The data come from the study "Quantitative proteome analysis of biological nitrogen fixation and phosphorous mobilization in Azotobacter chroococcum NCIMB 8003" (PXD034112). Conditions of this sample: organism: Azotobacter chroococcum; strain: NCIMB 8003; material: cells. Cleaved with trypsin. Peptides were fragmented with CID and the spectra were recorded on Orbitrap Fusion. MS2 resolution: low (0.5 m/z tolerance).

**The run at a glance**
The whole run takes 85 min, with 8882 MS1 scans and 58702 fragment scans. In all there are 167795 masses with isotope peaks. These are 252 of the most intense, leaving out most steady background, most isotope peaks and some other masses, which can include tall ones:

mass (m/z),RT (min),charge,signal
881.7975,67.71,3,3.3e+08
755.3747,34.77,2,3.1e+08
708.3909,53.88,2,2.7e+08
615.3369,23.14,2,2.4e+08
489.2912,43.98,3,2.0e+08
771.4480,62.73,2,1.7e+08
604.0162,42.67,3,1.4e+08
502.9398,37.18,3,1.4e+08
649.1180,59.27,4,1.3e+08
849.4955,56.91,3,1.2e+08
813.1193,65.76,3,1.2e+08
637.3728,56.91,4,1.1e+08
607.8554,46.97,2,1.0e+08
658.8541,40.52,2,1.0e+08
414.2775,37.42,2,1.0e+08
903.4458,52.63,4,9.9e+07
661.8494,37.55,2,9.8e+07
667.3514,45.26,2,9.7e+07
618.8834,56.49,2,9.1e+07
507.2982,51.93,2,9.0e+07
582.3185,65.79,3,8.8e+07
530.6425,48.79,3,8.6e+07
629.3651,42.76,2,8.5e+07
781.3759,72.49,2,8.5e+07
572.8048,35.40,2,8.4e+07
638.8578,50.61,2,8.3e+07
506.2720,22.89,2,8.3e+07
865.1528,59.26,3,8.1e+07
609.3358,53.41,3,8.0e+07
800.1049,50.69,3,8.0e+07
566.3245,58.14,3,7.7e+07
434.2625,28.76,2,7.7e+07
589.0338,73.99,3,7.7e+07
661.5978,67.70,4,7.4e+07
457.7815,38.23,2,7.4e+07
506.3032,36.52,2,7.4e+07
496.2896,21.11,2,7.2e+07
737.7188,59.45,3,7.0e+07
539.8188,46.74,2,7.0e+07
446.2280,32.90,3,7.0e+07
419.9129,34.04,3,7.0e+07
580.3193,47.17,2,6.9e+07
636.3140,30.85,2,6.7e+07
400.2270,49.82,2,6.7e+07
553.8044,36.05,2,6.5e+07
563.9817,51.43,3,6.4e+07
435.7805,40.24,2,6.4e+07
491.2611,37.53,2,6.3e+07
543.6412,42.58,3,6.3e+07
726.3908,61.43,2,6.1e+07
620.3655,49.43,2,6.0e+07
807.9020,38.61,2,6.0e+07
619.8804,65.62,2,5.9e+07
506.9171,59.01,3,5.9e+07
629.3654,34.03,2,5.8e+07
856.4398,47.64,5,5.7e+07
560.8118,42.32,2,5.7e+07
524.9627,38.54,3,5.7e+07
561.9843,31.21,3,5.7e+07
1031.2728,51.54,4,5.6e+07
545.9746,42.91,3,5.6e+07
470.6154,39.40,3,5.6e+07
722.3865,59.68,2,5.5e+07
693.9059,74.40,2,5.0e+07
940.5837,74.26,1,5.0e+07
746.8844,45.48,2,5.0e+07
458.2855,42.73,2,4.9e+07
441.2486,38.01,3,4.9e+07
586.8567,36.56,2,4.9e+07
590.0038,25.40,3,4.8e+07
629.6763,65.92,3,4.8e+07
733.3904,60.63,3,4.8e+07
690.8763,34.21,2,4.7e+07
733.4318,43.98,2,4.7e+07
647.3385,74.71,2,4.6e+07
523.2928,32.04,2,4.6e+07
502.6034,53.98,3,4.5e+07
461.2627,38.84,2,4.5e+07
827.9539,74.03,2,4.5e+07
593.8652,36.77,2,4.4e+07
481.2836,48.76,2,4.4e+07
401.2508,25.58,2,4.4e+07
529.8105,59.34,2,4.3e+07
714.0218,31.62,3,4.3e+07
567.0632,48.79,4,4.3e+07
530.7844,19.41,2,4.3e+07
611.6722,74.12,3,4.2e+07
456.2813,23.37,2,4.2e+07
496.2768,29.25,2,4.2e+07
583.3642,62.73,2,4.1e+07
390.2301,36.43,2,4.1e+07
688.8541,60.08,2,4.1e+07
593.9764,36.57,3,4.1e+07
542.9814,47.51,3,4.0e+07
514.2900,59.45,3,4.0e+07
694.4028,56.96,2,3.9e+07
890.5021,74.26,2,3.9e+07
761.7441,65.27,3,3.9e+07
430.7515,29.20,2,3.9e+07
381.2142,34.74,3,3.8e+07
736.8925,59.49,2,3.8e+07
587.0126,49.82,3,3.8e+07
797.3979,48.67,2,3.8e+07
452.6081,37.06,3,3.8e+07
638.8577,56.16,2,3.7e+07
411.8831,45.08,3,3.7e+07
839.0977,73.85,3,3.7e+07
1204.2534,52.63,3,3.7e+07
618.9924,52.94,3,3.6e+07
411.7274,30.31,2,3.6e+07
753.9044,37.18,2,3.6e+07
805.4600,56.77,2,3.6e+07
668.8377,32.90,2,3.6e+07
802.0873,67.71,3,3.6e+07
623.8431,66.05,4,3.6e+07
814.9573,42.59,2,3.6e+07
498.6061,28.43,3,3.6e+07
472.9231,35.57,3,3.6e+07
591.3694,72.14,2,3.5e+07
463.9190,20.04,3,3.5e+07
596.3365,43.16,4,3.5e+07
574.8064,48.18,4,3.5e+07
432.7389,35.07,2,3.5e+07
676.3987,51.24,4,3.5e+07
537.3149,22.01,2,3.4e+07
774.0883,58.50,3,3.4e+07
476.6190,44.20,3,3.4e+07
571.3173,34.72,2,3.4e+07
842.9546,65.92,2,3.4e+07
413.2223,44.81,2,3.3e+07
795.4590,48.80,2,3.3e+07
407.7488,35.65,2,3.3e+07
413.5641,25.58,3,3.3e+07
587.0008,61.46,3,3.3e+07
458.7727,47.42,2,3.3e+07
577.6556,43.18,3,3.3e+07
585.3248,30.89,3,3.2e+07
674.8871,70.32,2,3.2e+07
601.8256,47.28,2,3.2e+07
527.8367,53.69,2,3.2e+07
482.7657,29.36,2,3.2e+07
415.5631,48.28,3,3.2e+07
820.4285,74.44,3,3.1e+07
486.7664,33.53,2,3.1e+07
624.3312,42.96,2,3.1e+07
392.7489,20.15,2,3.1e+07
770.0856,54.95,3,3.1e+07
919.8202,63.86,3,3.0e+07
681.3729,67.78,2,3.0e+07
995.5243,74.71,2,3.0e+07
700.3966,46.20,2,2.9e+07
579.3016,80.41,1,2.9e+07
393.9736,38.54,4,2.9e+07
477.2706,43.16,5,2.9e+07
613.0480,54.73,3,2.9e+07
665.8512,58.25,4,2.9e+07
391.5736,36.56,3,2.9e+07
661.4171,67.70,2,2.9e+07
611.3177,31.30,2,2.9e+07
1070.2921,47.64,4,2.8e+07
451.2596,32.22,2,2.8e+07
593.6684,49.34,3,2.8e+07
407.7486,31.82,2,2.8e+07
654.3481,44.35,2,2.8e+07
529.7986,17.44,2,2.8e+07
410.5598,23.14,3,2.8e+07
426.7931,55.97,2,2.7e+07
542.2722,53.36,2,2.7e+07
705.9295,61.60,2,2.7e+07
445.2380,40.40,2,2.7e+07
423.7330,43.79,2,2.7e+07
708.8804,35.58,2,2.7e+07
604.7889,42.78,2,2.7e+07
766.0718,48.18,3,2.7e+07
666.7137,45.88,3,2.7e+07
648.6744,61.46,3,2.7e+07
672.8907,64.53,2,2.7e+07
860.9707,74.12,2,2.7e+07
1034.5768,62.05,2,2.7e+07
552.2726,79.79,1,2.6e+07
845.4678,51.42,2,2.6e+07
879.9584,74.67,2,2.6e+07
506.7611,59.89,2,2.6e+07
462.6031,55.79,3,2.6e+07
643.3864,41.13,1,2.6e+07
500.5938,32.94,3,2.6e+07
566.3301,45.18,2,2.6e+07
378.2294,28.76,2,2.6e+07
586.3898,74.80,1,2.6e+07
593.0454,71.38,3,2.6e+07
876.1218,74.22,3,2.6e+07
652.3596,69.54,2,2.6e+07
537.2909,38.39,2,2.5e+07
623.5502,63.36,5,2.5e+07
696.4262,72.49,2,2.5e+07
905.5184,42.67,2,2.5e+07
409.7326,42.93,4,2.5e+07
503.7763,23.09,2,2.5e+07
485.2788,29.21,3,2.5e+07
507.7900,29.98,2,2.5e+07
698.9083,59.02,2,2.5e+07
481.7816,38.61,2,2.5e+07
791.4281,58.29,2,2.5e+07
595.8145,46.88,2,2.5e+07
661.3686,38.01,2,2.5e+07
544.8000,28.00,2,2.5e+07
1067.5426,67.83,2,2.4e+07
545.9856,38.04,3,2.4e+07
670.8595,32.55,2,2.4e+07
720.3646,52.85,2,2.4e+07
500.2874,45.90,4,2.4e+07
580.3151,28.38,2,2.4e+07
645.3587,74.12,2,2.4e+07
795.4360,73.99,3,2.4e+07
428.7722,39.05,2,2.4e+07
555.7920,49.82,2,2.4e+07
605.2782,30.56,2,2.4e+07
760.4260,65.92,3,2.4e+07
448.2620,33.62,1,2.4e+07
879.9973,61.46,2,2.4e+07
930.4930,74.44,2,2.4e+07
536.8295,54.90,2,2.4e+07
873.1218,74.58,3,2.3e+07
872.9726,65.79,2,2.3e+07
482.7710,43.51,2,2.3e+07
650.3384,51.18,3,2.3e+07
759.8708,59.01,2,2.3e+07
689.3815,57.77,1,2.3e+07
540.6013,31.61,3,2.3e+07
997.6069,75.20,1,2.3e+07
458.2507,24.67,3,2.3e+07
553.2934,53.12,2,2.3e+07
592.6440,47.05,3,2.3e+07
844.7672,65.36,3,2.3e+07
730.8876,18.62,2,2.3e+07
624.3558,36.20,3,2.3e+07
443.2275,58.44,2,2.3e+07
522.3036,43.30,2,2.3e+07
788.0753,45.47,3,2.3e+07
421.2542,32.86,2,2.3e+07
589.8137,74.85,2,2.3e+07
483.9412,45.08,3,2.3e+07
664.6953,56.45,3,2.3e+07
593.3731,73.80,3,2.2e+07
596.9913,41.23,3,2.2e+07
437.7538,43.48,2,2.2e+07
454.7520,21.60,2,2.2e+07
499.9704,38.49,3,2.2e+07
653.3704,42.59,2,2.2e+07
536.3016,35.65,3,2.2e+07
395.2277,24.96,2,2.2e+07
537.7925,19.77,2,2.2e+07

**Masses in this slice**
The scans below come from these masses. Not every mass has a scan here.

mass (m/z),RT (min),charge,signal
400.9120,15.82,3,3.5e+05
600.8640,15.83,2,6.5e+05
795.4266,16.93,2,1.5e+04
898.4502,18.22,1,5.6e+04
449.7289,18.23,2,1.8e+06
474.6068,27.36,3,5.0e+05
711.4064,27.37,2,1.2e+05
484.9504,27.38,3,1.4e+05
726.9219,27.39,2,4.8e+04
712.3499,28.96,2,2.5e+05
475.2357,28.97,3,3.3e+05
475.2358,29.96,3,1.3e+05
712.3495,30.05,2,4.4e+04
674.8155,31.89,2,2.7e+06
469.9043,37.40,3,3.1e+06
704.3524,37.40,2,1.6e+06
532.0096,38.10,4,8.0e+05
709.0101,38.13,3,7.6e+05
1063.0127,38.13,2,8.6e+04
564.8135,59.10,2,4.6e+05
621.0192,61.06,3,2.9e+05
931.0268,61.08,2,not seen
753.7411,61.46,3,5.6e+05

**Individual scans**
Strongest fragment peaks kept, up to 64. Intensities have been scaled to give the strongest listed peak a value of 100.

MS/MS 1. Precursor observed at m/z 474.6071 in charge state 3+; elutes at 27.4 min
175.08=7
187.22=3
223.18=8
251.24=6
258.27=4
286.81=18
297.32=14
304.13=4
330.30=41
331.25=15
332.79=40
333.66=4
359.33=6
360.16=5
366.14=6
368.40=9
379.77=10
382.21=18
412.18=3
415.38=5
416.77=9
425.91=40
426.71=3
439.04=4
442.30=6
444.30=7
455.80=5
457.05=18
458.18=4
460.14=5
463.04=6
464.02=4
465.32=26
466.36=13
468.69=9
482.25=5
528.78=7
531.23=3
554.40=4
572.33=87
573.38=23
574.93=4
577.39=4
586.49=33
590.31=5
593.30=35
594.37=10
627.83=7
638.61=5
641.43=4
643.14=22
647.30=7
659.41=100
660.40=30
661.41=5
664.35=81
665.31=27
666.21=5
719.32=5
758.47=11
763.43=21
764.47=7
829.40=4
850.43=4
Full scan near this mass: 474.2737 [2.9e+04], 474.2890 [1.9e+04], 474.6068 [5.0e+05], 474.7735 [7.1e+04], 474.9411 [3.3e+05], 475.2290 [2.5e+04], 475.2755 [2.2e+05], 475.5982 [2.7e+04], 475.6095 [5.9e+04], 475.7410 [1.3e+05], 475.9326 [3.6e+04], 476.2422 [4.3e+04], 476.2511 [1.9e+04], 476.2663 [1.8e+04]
Matched peaks:
mz,ion
572.33,y5
286.81,y5^2
659.41,y6 +S
330.30,y6^2
758.47,y7 +V
379.77,y7^2
415.38,y8^2 +A
528.78,y10^2 +VQ
586.49,y11^2 +D
643.14,y12^2 +I
251.24,b2 +HI
366.14,b3 +D
593.30,b5 +VQ
297.32,b5^2
664.35,b6 +A
332.79,b6^2
763.43,b7 +V
382.21,b7^2
850.43,b8 +S
425.91,b8^2
554.40,y5-H2O
641.43,y6-H2O
416.77,b8-H2O^2
223.18,a2
465.32,b4 or b9-H2O^2
468.69,precursor-H2O^3
573.38,y5+i
594.37,b5+i
660.40,y6+i
665.31,b6+i
764.47,b7+i
Putative IDs:
1) HIDVQAVSPTRAK: high

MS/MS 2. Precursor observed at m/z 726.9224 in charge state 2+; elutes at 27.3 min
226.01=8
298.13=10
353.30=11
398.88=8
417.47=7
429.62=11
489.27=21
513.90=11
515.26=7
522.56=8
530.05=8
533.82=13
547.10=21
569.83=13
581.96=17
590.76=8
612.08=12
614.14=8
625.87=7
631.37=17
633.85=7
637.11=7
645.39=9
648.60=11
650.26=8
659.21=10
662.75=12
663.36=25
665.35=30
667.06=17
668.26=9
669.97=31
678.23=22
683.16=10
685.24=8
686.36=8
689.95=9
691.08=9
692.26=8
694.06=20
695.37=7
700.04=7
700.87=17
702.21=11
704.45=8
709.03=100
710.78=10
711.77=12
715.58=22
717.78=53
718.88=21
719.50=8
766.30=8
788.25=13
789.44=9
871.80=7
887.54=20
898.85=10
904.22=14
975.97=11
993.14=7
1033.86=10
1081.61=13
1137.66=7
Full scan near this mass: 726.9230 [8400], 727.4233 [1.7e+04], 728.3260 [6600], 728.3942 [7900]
Matched peaks:
mz,ion
788.25,y9
887.54,y10 +V
1137.66,y12 +HL
625.87,y13^2 +I
665.35,b6
298.13,b3-H2O
704.45,b7-H2O
717.78,precursor-H2O^2
Putative IDs:
1) TTIHLVGGEKGGVGK: fairly high

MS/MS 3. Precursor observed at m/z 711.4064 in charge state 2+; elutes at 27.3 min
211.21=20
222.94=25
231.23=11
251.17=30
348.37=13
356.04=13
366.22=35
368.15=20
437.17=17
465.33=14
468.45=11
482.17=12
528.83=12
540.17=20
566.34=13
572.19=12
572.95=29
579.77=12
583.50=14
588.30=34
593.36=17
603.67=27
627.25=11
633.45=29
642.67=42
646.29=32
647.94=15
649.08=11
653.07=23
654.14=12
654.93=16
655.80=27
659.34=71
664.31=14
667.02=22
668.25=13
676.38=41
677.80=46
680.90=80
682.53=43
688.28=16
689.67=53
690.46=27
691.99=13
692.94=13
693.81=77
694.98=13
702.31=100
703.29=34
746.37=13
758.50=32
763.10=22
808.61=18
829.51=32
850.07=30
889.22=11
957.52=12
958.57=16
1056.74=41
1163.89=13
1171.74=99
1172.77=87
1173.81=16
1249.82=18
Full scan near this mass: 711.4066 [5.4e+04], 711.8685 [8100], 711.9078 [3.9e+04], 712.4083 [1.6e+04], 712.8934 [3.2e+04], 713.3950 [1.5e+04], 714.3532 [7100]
The same neutral mass as scan 1, at another charge and at about the same time. The peaks in common include scan 1's b2, b3, b5, b6, y6, y7 and y10^2.
Matched peaks:
mz,ion
659.34,y6
758.50,y7 +V
829.51,y8 +A
957.52,y9 +Q
1056.74,y10 +V
528.83,y10^2
1171.74,y11 +D
251.17,b2 +HI
366.22,b3 +D
465.33,b4 +V
593.36,b5 +Q
664.31,b6 +A
746.37,b7-NH3
702.31,precursor-H2O^2
1172.77,y11+i
Putative IDs:
1) HIDVQAVSPTRAK: high

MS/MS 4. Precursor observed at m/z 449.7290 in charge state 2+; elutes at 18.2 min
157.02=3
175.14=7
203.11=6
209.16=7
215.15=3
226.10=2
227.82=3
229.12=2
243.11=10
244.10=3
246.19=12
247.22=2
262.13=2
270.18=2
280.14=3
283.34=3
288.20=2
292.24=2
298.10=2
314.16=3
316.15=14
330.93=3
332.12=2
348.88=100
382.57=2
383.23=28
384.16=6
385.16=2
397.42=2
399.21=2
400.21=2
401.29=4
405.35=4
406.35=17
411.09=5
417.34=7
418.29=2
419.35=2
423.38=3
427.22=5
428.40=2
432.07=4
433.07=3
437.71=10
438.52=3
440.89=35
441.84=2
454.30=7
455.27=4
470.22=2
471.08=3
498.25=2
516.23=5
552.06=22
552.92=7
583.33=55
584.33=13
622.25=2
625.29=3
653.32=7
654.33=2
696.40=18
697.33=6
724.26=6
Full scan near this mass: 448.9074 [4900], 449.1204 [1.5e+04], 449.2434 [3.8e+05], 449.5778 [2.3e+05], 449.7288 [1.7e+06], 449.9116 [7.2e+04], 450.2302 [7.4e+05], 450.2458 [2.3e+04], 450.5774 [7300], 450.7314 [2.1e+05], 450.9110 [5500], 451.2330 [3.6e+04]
Matched peaks:
mz,ion
246.19,y2 +AR
383.23,y3 +H
454.30,y4 +A
583.33,y5 +E
696.40,y6 +L
348.88,y6^2
406.35,y7^2 +D
203.11,b2 +SD
316.15,b3 +L
516.23,b5 +EA
653.32,b6 +H
724.26,b7 +A
427.22,b4-H2O
498.25,b5-H2O
625.29,a6
440.89,precursor-H2O^2
384.16,y3+i
428.40,b4-H2O+i
584.33,y5+i
654.33,b6+i
697.33,y6+i
Putative IDs:
1) SDLEAHAR: high

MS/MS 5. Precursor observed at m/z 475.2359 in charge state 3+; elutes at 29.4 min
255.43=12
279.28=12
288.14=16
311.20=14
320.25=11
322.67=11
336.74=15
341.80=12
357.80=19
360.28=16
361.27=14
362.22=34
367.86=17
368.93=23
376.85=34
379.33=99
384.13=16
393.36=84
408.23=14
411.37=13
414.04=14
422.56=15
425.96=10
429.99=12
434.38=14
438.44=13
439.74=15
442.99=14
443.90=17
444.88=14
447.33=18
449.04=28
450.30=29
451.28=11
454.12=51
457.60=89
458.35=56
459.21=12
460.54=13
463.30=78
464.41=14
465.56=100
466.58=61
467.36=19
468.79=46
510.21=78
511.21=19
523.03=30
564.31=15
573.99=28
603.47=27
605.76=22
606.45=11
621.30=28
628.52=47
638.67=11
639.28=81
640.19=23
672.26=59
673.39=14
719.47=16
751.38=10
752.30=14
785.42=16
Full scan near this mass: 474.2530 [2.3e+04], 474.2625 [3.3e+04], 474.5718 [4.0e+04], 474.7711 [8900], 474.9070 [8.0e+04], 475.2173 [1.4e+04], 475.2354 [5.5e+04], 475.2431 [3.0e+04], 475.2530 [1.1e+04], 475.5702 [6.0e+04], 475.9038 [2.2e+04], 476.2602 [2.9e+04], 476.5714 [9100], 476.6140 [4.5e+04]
Matched peaks:
mz,ion
510.21,y4
639.28,y5 +E
752.30,y6 +L
376.85,y6^2
672.26,b6
336.74,b6^2
785.42,b7 +L
393.36,b7^2
457.60,b8^2 +E
511.21,y4+i
640.19,y5+i
673.39,b6+i
Putative IDs:
1) ASRDELLESEM[Oxidation]K: fairly high

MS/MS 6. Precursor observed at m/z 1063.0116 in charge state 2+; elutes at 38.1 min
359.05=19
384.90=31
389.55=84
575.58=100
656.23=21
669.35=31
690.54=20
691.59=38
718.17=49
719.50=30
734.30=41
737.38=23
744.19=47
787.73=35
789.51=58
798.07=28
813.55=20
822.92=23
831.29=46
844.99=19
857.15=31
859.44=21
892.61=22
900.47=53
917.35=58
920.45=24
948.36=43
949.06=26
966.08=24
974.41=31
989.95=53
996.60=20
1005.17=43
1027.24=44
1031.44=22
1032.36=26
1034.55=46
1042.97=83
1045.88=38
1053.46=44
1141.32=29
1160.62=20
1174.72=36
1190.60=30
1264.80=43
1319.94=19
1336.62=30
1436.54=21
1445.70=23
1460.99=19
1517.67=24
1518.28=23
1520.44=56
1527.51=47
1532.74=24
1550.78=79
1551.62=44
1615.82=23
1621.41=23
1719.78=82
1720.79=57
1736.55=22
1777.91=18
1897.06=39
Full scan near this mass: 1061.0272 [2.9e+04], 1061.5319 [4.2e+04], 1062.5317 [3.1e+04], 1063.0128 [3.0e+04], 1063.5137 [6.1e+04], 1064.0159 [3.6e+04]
Matched peaks:
mz,ion
389.55,y4
575.58,y6 +AD
690.54,y7 +D
789.51,y8 +V
917.35,y9 +Q
1032.36,y10 +D
1160.62,y11 +K
787.73,y15^2
844.99,y16^2 +D
1336.62,b11
1550.78,b13 +VD
948.36,b8-NH3
1190.60,b10-H2O
1532.74,b13-H2O
1551.62,b13+i
Putative IDs:
1) C[Carbamidomethyl]FEDNSLVKDQVDADGKGK: high

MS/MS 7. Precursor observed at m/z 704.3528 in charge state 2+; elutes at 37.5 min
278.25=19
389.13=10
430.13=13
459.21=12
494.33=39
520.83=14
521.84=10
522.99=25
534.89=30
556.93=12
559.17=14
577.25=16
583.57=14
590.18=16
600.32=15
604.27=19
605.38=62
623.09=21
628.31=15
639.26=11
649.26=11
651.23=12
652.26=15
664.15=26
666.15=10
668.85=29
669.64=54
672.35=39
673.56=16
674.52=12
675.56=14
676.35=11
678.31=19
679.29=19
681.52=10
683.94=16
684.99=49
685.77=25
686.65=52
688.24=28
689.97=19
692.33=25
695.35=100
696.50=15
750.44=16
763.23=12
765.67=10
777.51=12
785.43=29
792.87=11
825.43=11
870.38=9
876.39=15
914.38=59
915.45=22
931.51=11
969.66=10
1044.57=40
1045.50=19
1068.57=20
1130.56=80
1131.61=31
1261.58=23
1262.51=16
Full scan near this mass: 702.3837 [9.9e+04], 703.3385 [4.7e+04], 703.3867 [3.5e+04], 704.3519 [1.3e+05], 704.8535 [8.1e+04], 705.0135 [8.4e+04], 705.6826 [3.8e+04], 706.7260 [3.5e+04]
Relative to scan 5, this peptide measures about 15.99 Da lighter. Recurring here: scan 5's b6 and b7. Moved by the same mass: that scan's y4 to 494.33.
Matched peaks:
mz,ion
278.25,y2 +MK
494.33,y4 +SE
668.85,y11^2
430.13,b4
559.17,b5 +E
672.35,b6 +L
785.43,b7 +L
914.38,b8 +E
1130.56,b10 +SE
1261.58,b11 +M
695.35,precursor-H2O^2
915.45,b8+i
1131.61,b10+i
1262.51,b11+i
Putative IDs:
1) ASRDELLESEMK: high

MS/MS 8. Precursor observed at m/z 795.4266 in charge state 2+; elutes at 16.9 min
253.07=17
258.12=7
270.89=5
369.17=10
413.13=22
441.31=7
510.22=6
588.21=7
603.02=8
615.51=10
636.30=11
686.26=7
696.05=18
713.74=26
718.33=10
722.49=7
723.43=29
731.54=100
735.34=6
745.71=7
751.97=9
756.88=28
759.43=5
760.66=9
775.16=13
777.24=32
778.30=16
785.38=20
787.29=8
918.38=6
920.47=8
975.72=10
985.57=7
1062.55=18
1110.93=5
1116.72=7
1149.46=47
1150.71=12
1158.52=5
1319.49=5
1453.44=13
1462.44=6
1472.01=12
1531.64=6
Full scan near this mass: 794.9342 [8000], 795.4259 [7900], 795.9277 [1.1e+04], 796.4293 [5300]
Matched peaks:
mz,ion
588.21,y5
918.38,y8 +SSR
975.72,y9 +G
1062.55,y10 +S
1149.46,y11 +S
696.05,y14^2 +AGI
731.54,y15^2 +A
441.31,b5
615.51,b7 +SS
759.43,b9 +GS
258.12,y2-NH3
253.07,b3-H2O
510.22,b6-H2O
985.57,b11-NH3
Putative IDs:
1) KAAGISSGSSRPN[Deamidated]TQK: low
2) KAAGISSGSSRPNTQ[Deamidated]K: low
Localization is not certain.

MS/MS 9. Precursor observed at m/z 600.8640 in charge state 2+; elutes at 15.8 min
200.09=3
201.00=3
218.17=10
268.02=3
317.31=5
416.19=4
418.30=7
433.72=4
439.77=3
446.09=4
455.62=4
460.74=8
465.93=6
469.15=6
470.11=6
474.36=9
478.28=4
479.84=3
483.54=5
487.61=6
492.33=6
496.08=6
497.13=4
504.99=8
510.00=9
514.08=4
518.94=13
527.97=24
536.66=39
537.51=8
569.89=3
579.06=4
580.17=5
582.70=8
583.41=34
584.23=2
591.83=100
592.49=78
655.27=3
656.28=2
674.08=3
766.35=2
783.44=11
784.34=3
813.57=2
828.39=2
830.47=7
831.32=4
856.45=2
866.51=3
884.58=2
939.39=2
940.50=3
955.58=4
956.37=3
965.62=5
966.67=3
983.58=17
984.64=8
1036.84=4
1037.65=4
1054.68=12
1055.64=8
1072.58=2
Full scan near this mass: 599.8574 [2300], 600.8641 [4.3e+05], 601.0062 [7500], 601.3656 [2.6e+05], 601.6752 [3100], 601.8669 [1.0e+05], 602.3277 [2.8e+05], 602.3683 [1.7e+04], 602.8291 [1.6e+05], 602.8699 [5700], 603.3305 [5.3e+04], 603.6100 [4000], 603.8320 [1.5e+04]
Matched peaks:
mz,ion
218.17,y2 +AK
317.31,y3 +V
418.30,y4 +T
830.47,y7 +RQQ
479.84,y8^2 +K
536.66,y9^2 +L
783.44,b6
884.58,b7 +T
983.58,b8 +V
813.57,y7-NH3
940.50,y8-H2O
766.35,b6-NH3
866.51,b7-H2O
965.62,b8-H2O
518.94,b9-H2O^2
955.58,a8
1054.68,b9 or y9-NH3
591.83,precursor-H2O^2
784.34,b6+i
831.32,y7+i
984.64,b8+i
Putative IDs:
1) ELKRQQTVAK: high

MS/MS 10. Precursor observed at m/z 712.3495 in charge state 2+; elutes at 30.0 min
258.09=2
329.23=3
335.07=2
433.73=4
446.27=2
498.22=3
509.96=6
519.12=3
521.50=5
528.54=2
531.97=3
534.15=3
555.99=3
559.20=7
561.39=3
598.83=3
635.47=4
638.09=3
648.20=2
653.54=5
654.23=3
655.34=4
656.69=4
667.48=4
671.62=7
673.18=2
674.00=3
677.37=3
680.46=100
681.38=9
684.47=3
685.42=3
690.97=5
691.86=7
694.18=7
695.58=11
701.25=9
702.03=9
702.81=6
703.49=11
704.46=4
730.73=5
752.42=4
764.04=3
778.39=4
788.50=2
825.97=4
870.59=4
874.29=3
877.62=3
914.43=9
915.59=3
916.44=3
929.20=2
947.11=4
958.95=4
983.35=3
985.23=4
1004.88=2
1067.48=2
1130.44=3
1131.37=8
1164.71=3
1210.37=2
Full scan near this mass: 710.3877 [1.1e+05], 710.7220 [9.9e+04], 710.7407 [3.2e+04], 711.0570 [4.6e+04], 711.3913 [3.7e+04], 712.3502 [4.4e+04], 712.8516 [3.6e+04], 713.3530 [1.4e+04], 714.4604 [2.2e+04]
Relative to scan 7, the neutral mass is about 15.99 Da heavier. Shared peaks include scan 7's b5, b8 and b10.
Matched peaks:
mz,ion
752.42,y6
559.20,b5
914.43,b8 +LLE
1130.44,b10 +SE
654.23,b6-H2O
655.34,b6-NH3
983.35,b9-H2O
703.49,precursor-H2O^2
915.59,b8+i
Putative IDs:
1) ASRDELLESEM[Oxidation]K: fairly high

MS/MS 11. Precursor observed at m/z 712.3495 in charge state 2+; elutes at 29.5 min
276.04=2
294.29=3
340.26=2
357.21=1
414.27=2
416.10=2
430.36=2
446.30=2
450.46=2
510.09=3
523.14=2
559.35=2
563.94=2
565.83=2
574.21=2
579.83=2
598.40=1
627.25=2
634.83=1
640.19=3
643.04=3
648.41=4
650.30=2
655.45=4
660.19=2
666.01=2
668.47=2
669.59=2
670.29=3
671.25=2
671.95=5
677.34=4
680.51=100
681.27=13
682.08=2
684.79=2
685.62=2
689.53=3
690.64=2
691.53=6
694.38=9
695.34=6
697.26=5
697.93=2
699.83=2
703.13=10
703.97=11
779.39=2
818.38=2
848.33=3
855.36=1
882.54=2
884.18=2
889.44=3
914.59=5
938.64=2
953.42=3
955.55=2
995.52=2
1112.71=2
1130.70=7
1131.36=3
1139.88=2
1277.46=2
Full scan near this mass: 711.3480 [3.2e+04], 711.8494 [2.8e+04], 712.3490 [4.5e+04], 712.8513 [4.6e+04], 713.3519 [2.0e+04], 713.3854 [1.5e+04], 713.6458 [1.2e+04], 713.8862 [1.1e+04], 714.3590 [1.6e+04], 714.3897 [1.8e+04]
Compared with scan 7, the neutral mass is about 15.99 Da heavier. Shared peaks include scan 7's b8 and b10. Moved by the same mass: scan 7's y2 to 294.29.
Matched peaks:
mz,ion
294.29,y2 +M[Oxidation]K
914.59,b8
1130.70,b10 +SE
655.45,b6-NH3
703.13,precursor-H2O^2
Putative IDs:
1) ASRDELLESEM[Oxidation]K: high

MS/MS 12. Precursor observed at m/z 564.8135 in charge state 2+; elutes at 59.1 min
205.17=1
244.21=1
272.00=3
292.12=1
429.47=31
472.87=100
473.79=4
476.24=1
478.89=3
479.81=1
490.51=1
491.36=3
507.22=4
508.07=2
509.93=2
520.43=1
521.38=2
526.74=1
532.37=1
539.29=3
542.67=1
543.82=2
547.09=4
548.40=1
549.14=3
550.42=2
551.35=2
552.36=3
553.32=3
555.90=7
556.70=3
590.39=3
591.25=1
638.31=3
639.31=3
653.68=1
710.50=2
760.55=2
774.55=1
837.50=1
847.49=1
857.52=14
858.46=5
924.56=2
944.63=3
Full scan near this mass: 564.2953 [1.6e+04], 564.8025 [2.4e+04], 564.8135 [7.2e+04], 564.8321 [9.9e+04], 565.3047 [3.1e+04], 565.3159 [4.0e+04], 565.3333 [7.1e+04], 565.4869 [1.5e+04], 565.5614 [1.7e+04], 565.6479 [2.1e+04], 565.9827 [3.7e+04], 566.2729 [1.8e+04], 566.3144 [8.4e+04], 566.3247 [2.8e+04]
Matched peaks:
mz,ion
205.17,y1 +W
292.12,y2 +S
491.36,y4 +KA
590.39,y5 +V
760.55,y7 +GL
857.52,y8 +P
429.47,y8^2
478.89,y9^2 +V
539.29,b6
638.31,b7 +V
837.50,b9 +KA
924.56,b10 +S
521.38,b6-H2O
555.90,precursor-H2O^2
591.25,y5+i
858.46,y8+i
Putative IDs:
1) GDVPGLVKASW: high

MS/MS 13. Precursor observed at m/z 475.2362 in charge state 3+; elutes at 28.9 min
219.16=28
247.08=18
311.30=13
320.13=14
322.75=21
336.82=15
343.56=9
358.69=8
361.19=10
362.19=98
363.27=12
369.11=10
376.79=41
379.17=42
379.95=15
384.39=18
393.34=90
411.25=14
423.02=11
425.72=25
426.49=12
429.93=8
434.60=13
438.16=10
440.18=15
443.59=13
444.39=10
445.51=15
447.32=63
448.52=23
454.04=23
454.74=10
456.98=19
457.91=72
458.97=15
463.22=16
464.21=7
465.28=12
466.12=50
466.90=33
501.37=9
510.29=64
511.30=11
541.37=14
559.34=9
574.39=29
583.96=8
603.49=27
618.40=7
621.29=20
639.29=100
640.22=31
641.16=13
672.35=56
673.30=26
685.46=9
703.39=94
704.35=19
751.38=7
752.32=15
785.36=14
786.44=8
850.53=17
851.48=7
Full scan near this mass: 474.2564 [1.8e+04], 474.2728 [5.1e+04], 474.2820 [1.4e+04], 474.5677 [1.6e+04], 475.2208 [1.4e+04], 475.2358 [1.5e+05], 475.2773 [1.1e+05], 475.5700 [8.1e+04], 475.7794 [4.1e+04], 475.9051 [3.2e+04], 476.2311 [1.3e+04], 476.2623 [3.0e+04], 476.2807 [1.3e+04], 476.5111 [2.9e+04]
The same precursor as scan 5. Shared peaks include scan 5's b6^2, b7, b7^2, b8^2, y4, y5, y6 and y6^2.
Matched peaks:
mz,ion
510.29,y4
639.29,y5 +E
752.32,y6 +L
376.79,y6^2
559.34,b5
672.35,b6 +L
336.82,b6^2
785.36,b7 +L
393.34,b7^2
457.91,b8^2 +E
501.37,b9^2 +S
621.29,y5-H2O
511.30,y4+i
640.22,y5+i
673.30,b6+i
786.44,b7+i
Putative IDs:
1) ASRDELLESEM[Oxidation]K: high

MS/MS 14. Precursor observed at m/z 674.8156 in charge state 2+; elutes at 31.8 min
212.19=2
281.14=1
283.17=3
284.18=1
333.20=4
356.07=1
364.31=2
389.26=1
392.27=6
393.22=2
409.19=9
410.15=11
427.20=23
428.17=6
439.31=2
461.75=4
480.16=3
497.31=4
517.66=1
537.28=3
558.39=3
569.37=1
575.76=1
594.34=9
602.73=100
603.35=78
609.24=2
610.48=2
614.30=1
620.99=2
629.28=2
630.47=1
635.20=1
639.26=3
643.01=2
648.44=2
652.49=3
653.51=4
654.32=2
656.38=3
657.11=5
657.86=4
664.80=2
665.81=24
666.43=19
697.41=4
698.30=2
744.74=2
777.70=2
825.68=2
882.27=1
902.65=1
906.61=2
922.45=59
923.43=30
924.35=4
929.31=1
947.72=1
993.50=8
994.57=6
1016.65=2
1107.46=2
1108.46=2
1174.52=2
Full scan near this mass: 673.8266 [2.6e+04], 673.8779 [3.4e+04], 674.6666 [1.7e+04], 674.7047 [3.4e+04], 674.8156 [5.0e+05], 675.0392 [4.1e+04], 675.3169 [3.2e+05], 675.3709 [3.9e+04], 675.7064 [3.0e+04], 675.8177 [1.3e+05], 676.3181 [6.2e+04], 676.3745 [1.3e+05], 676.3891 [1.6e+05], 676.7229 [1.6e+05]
Matched peaks:
mz,ion
333.20,y3 +SAR
480.16,y4 +F
537.28,y5 +G
697.41,y6 +C[Carbamidomethyl]
922.45,y8 +PQ
461.75,y8^2
993.50,y9 +A
497.31,y9^2
1107.46,y10 +N
602.73,y11^2 +P
427.20,b5
1174.52,b12
409.19,b5-H2O
410.15,b5-NH3
665.81,precursor-H2O^2
428.17,b5+i
698.30,y6+i
923.43,y8+i
994.57,y9+i
1108.46,y10+i
Putative IDs:
1) GSPNAPQC[Carbamidomethyl]GFSAR: high

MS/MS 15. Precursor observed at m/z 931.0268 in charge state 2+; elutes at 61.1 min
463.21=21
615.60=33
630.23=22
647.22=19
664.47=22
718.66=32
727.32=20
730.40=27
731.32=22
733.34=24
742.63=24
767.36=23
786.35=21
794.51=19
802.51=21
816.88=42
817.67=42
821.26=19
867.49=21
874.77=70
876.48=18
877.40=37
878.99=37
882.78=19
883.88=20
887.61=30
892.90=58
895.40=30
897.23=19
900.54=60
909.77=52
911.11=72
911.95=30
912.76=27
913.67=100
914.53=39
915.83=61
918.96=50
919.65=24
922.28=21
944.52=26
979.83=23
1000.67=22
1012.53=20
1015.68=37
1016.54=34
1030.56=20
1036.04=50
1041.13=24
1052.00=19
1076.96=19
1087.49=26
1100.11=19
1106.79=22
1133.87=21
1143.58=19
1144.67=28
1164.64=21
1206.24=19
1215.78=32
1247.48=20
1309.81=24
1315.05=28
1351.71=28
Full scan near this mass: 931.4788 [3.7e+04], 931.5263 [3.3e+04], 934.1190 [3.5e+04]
Matched peaks:
mz,ion
615.60,y5
730.40,y6 +D
1015.68,y9 +GLD
1143.58,y10 +Q
1351.71,y12 +HA
733.34,y13^2 +L
874.77,y16^2 +PSV
718.66,b7
922.28,precursor-H2O^2
Putative IDs:
1) IPSVLHAQGLDDIVVER: high

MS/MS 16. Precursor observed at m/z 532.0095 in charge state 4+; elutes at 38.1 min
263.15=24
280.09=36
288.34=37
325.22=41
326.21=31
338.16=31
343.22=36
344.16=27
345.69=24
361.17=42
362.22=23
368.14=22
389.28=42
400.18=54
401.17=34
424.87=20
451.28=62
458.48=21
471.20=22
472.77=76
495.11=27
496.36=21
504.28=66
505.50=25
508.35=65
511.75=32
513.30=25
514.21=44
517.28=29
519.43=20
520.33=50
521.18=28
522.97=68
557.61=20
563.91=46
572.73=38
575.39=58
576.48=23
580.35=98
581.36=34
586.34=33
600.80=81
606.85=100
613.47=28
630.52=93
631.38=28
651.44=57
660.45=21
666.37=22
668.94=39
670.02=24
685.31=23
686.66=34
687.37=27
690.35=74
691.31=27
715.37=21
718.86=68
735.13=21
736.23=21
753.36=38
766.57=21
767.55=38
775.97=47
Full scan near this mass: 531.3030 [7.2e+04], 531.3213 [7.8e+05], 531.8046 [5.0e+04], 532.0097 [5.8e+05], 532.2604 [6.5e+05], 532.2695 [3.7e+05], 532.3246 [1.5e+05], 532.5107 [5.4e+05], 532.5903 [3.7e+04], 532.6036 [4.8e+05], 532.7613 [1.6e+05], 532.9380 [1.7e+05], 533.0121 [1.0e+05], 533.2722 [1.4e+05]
Same neutral mass as scan 6, at another charge and at about the same time. Shared peaks include that scan's y4, y6 and y7.
Matched peaks:
mz,ion
389.28,y4
504.28,y5 +D
575.39,y6 +A
690.35,y7 +D
345.69,y7^2
630.52,y12^2
687.37,y13^2 +L
666.37,b5
753.36,b6 +S
668.94,b11^2
775.97,b13^2 +VD
280.09,a2
576.48,y6+i
691.31,y7+i
Putative IDs:
1) C[Carbamidomethyl]FEDNSLVKDQVDADGKGK: high

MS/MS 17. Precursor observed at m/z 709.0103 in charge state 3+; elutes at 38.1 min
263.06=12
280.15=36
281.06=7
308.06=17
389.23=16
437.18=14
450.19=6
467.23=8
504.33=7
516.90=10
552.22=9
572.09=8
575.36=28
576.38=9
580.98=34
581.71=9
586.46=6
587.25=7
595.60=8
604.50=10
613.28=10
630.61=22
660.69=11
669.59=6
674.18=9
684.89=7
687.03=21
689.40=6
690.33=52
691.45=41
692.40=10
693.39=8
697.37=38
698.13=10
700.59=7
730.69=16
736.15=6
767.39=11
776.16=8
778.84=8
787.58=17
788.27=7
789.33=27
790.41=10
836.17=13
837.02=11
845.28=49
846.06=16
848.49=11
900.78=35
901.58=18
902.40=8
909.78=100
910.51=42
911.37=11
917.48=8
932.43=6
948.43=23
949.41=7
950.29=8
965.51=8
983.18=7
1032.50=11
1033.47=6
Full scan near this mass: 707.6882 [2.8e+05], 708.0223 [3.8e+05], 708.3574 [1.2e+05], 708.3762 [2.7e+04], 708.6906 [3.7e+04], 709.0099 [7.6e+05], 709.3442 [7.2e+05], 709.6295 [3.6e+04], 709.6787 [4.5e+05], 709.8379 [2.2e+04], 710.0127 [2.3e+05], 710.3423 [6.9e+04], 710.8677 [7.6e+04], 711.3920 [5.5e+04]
The same neutral mass as scan 16, at another charge and at about the same time. Shared peaks include scan 16's y4, y5, y6, y7, y12^2 and y13^2.
Matched peaks:
mz,ion
389.23,y4
504.33,y5 +D
575.36,y6 +A
690.33,y7 +D
789.33,y8 +V
917.48,y9 +Q
1032.50,y10 +D
516.90,y10^2
580.98,y11^2 +K
630.61,y12^2 +V
687.03,y13^2 +L
730.69,y14^2 +S
787.58,y15^2 +N
845.28,y16^2 +D
909.78,y17^2 +E
983.18,y18^2 +F
308.06,b2 +C[Carbamidomethyl]F
437.18,b3 +E
552.22,b4 +D
965.51,b8
450.19,y9-H2O^2
736.15,b6-NH3
280.15,a2
576.38,y6+i
790.41,y8+i
1033.47,y10+i
Putative IDs:
1) C[Carbamidomethyl]FEDNSLVKDQVDADGKGK: high

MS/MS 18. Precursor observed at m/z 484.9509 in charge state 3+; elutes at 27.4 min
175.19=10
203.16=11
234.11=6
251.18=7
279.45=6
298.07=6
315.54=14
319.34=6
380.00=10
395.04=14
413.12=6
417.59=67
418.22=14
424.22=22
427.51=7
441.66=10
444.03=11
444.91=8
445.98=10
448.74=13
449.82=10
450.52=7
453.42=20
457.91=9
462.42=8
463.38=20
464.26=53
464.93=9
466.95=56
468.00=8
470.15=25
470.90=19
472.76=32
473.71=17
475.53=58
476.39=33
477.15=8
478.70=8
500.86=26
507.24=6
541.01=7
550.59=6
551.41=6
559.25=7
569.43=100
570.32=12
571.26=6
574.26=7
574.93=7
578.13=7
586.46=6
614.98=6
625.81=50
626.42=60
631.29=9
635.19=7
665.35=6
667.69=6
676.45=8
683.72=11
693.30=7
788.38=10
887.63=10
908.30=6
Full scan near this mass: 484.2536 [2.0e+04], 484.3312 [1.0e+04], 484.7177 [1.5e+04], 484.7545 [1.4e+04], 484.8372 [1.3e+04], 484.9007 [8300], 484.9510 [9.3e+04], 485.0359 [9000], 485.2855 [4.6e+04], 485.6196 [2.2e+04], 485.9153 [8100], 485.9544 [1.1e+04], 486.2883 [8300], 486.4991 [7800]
Matched peaks:
mz,ion
788.38,y9
395.04,y9^2
887.63,y10 +V
500.86,y11^2 +L
569.43,y12^2 +H
676.45,y14^2 +TI
203.16,b2 +TT
453.42,b4 +IH
175.19,a2
417.59,y5 or b13^3
625.81,b13^2 or y13^2
Putative IDs:
1) TTIHLVGGEKGGVGK: high

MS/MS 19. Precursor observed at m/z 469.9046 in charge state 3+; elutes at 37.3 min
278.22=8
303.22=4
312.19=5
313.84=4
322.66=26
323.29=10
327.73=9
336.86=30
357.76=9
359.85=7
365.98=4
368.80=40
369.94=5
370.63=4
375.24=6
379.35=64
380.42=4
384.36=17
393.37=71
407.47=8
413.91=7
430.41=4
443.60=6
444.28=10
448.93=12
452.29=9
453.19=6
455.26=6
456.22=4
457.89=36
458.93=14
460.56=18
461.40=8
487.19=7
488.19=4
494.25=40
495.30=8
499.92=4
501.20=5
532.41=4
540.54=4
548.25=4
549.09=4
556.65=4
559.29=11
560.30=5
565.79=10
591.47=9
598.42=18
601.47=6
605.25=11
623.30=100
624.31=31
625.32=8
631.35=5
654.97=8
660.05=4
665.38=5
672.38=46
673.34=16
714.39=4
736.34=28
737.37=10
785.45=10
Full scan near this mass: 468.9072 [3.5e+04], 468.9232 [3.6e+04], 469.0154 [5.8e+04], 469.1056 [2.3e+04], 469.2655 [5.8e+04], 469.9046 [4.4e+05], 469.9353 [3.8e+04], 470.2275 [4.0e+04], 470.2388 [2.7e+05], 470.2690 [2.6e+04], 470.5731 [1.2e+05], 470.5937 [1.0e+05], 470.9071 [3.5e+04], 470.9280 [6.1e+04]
The same neutral mass as scan 7, at another charge and at about the same time. Shared peaks include scan 7's b5, b6, b7, y2 and y4.
Matched peaks:
mz,ion
278.22,y2 +MK
494.25,y4 +SE
623.30,y5 +E
736.34,y6 +L
368.80,y6^2
559.29,b5
672.38,b6 +L
336.86,b6^2
785.45,b7 +L
393.37,b7^2
457.89,b8^2 +E
565.79,b10^2 +SE
631.35,b11^2 +M
605.25,y5-H2O
327.73,b6-H2O^2
384.36,b7-H2O^2
448.93,b8-H2O^2
495.30,y4+i
560.30,b5+i
624.31,y5+i
673.34,b6+i
737.37,y6+i
Putative IDs:
1) ASRDELLESEMK: high

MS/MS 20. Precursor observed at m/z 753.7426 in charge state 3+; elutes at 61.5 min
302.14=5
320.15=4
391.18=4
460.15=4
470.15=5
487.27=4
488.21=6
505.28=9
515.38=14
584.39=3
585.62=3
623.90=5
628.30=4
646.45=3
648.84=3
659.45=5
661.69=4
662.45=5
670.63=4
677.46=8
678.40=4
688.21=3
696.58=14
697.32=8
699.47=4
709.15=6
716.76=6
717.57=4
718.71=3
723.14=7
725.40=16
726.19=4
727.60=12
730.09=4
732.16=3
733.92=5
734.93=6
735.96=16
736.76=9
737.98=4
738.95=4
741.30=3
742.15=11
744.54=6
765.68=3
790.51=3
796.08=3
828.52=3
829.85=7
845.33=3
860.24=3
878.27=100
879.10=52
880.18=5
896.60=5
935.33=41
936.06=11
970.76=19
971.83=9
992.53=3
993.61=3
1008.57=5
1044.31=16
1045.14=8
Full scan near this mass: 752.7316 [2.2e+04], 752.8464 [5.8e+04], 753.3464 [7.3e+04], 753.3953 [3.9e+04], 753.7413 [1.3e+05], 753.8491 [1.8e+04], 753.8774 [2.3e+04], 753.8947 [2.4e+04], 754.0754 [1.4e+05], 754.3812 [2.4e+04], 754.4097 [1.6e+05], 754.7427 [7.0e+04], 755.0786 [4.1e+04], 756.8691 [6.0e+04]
Matched peaks:
mz,ion
878.27,y16^2
935.33,y17^2 +N
970.76,y18^2 +A
1044.31,y19^2 +F
696.58,y19^3
320.15,b3 +ATF
391.18,b4 +A
505.28,b5 +N
487.27,b5-H2O
Putative IDs:
1) ATFANPQLVNEMAVVDGQVKK: fairly high

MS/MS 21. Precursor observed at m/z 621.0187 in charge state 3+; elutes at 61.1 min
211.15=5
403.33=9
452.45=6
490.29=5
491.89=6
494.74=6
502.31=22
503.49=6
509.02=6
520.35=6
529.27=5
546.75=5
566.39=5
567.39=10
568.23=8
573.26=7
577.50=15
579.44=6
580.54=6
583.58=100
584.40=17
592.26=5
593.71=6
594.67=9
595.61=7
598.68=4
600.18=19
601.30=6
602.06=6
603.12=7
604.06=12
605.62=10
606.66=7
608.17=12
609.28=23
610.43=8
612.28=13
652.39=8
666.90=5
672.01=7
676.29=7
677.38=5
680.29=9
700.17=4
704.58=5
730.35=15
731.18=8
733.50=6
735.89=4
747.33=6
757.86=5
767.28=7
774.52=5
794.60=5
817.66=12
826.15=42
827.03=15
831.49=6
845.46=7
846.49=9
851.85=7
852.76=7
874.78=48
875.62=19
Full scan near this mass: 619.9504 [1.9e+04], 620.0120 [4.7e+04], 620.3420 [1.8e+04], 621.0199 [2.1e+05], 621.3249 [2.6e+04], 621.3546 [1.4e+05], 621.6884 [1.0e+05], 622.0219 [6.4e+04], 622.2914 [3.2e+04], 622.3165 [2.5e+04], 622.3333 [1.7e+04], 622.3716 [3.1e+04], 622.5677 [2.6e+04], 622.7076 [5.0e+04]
Matched peaks:
mz,ion
403.33,y3 +VER
502.31,y4 +V
730.35,y6 +DI
845.46,y7 +D
608.17,y11^2
826.15,y15^2
874.78,y16^2 +P
583.58,y16^3
211.15,b2 +IP
846.49,b8
452.45,b9^2 +G
566.39,b11^2 +LD
680.29,b13^2 +DI
503.49,y4+i
731.18,y6+i
Putative IDs:
1) IPSVLHAQGLDDIVVER: high

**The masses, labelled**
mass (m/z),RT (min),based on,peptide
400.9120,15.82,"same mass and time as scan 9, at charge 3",ELKRQQTVAK
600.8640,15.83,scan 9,ELKRQQTVAK
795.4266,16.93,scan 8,KAAGISSGSSRPN[Deamidated]TQK (site uncertain)
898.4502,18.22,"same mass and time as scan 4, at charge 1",SDLEAHAR
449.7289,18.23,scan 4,SDLEAHAR
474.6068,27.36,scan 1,HIDVQAVSPTRAK
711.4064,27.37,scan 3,HIDVQAVSPTRAK
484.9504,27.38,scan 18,TTIHLVGGEKGGVGK
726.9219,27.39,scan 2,TTIHLVGGEKGGVGK
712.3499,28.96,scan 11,ASRDELLESEM[Oxidation]K
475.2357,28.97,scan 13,ASRDELLESEM[Oxidation]K
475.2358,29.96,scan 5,ASRDELLESEM[Oxidation]K
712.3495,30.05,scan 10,ASRDELLESEM[Oxidation]K
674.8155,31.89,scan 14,GSPNAPQC[Carbamidomethyl]GFSAR
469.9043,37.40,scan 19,ASRDELLESEMK
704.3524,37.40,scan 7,ASRDELLESEMK
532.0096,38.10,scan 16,C[Carbamidomethyl]FEDNSLVKDQVDADGKGK
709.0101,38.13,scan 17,C[Carbamidomethyl]FEDNSLVKDQVDADGKGK
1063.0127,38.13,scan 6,C[Carbamidomethyl]FEDNSLVKDQVDADGKGK
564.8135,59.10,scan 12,GDVPGLVKASW
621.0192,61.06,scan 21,IPSVLHAQGLDDIVVER
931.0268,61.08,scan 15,IPSVLHAQGLDDIVVER
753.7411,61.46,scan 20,ATFANPQLVNEMAVVDGQVKK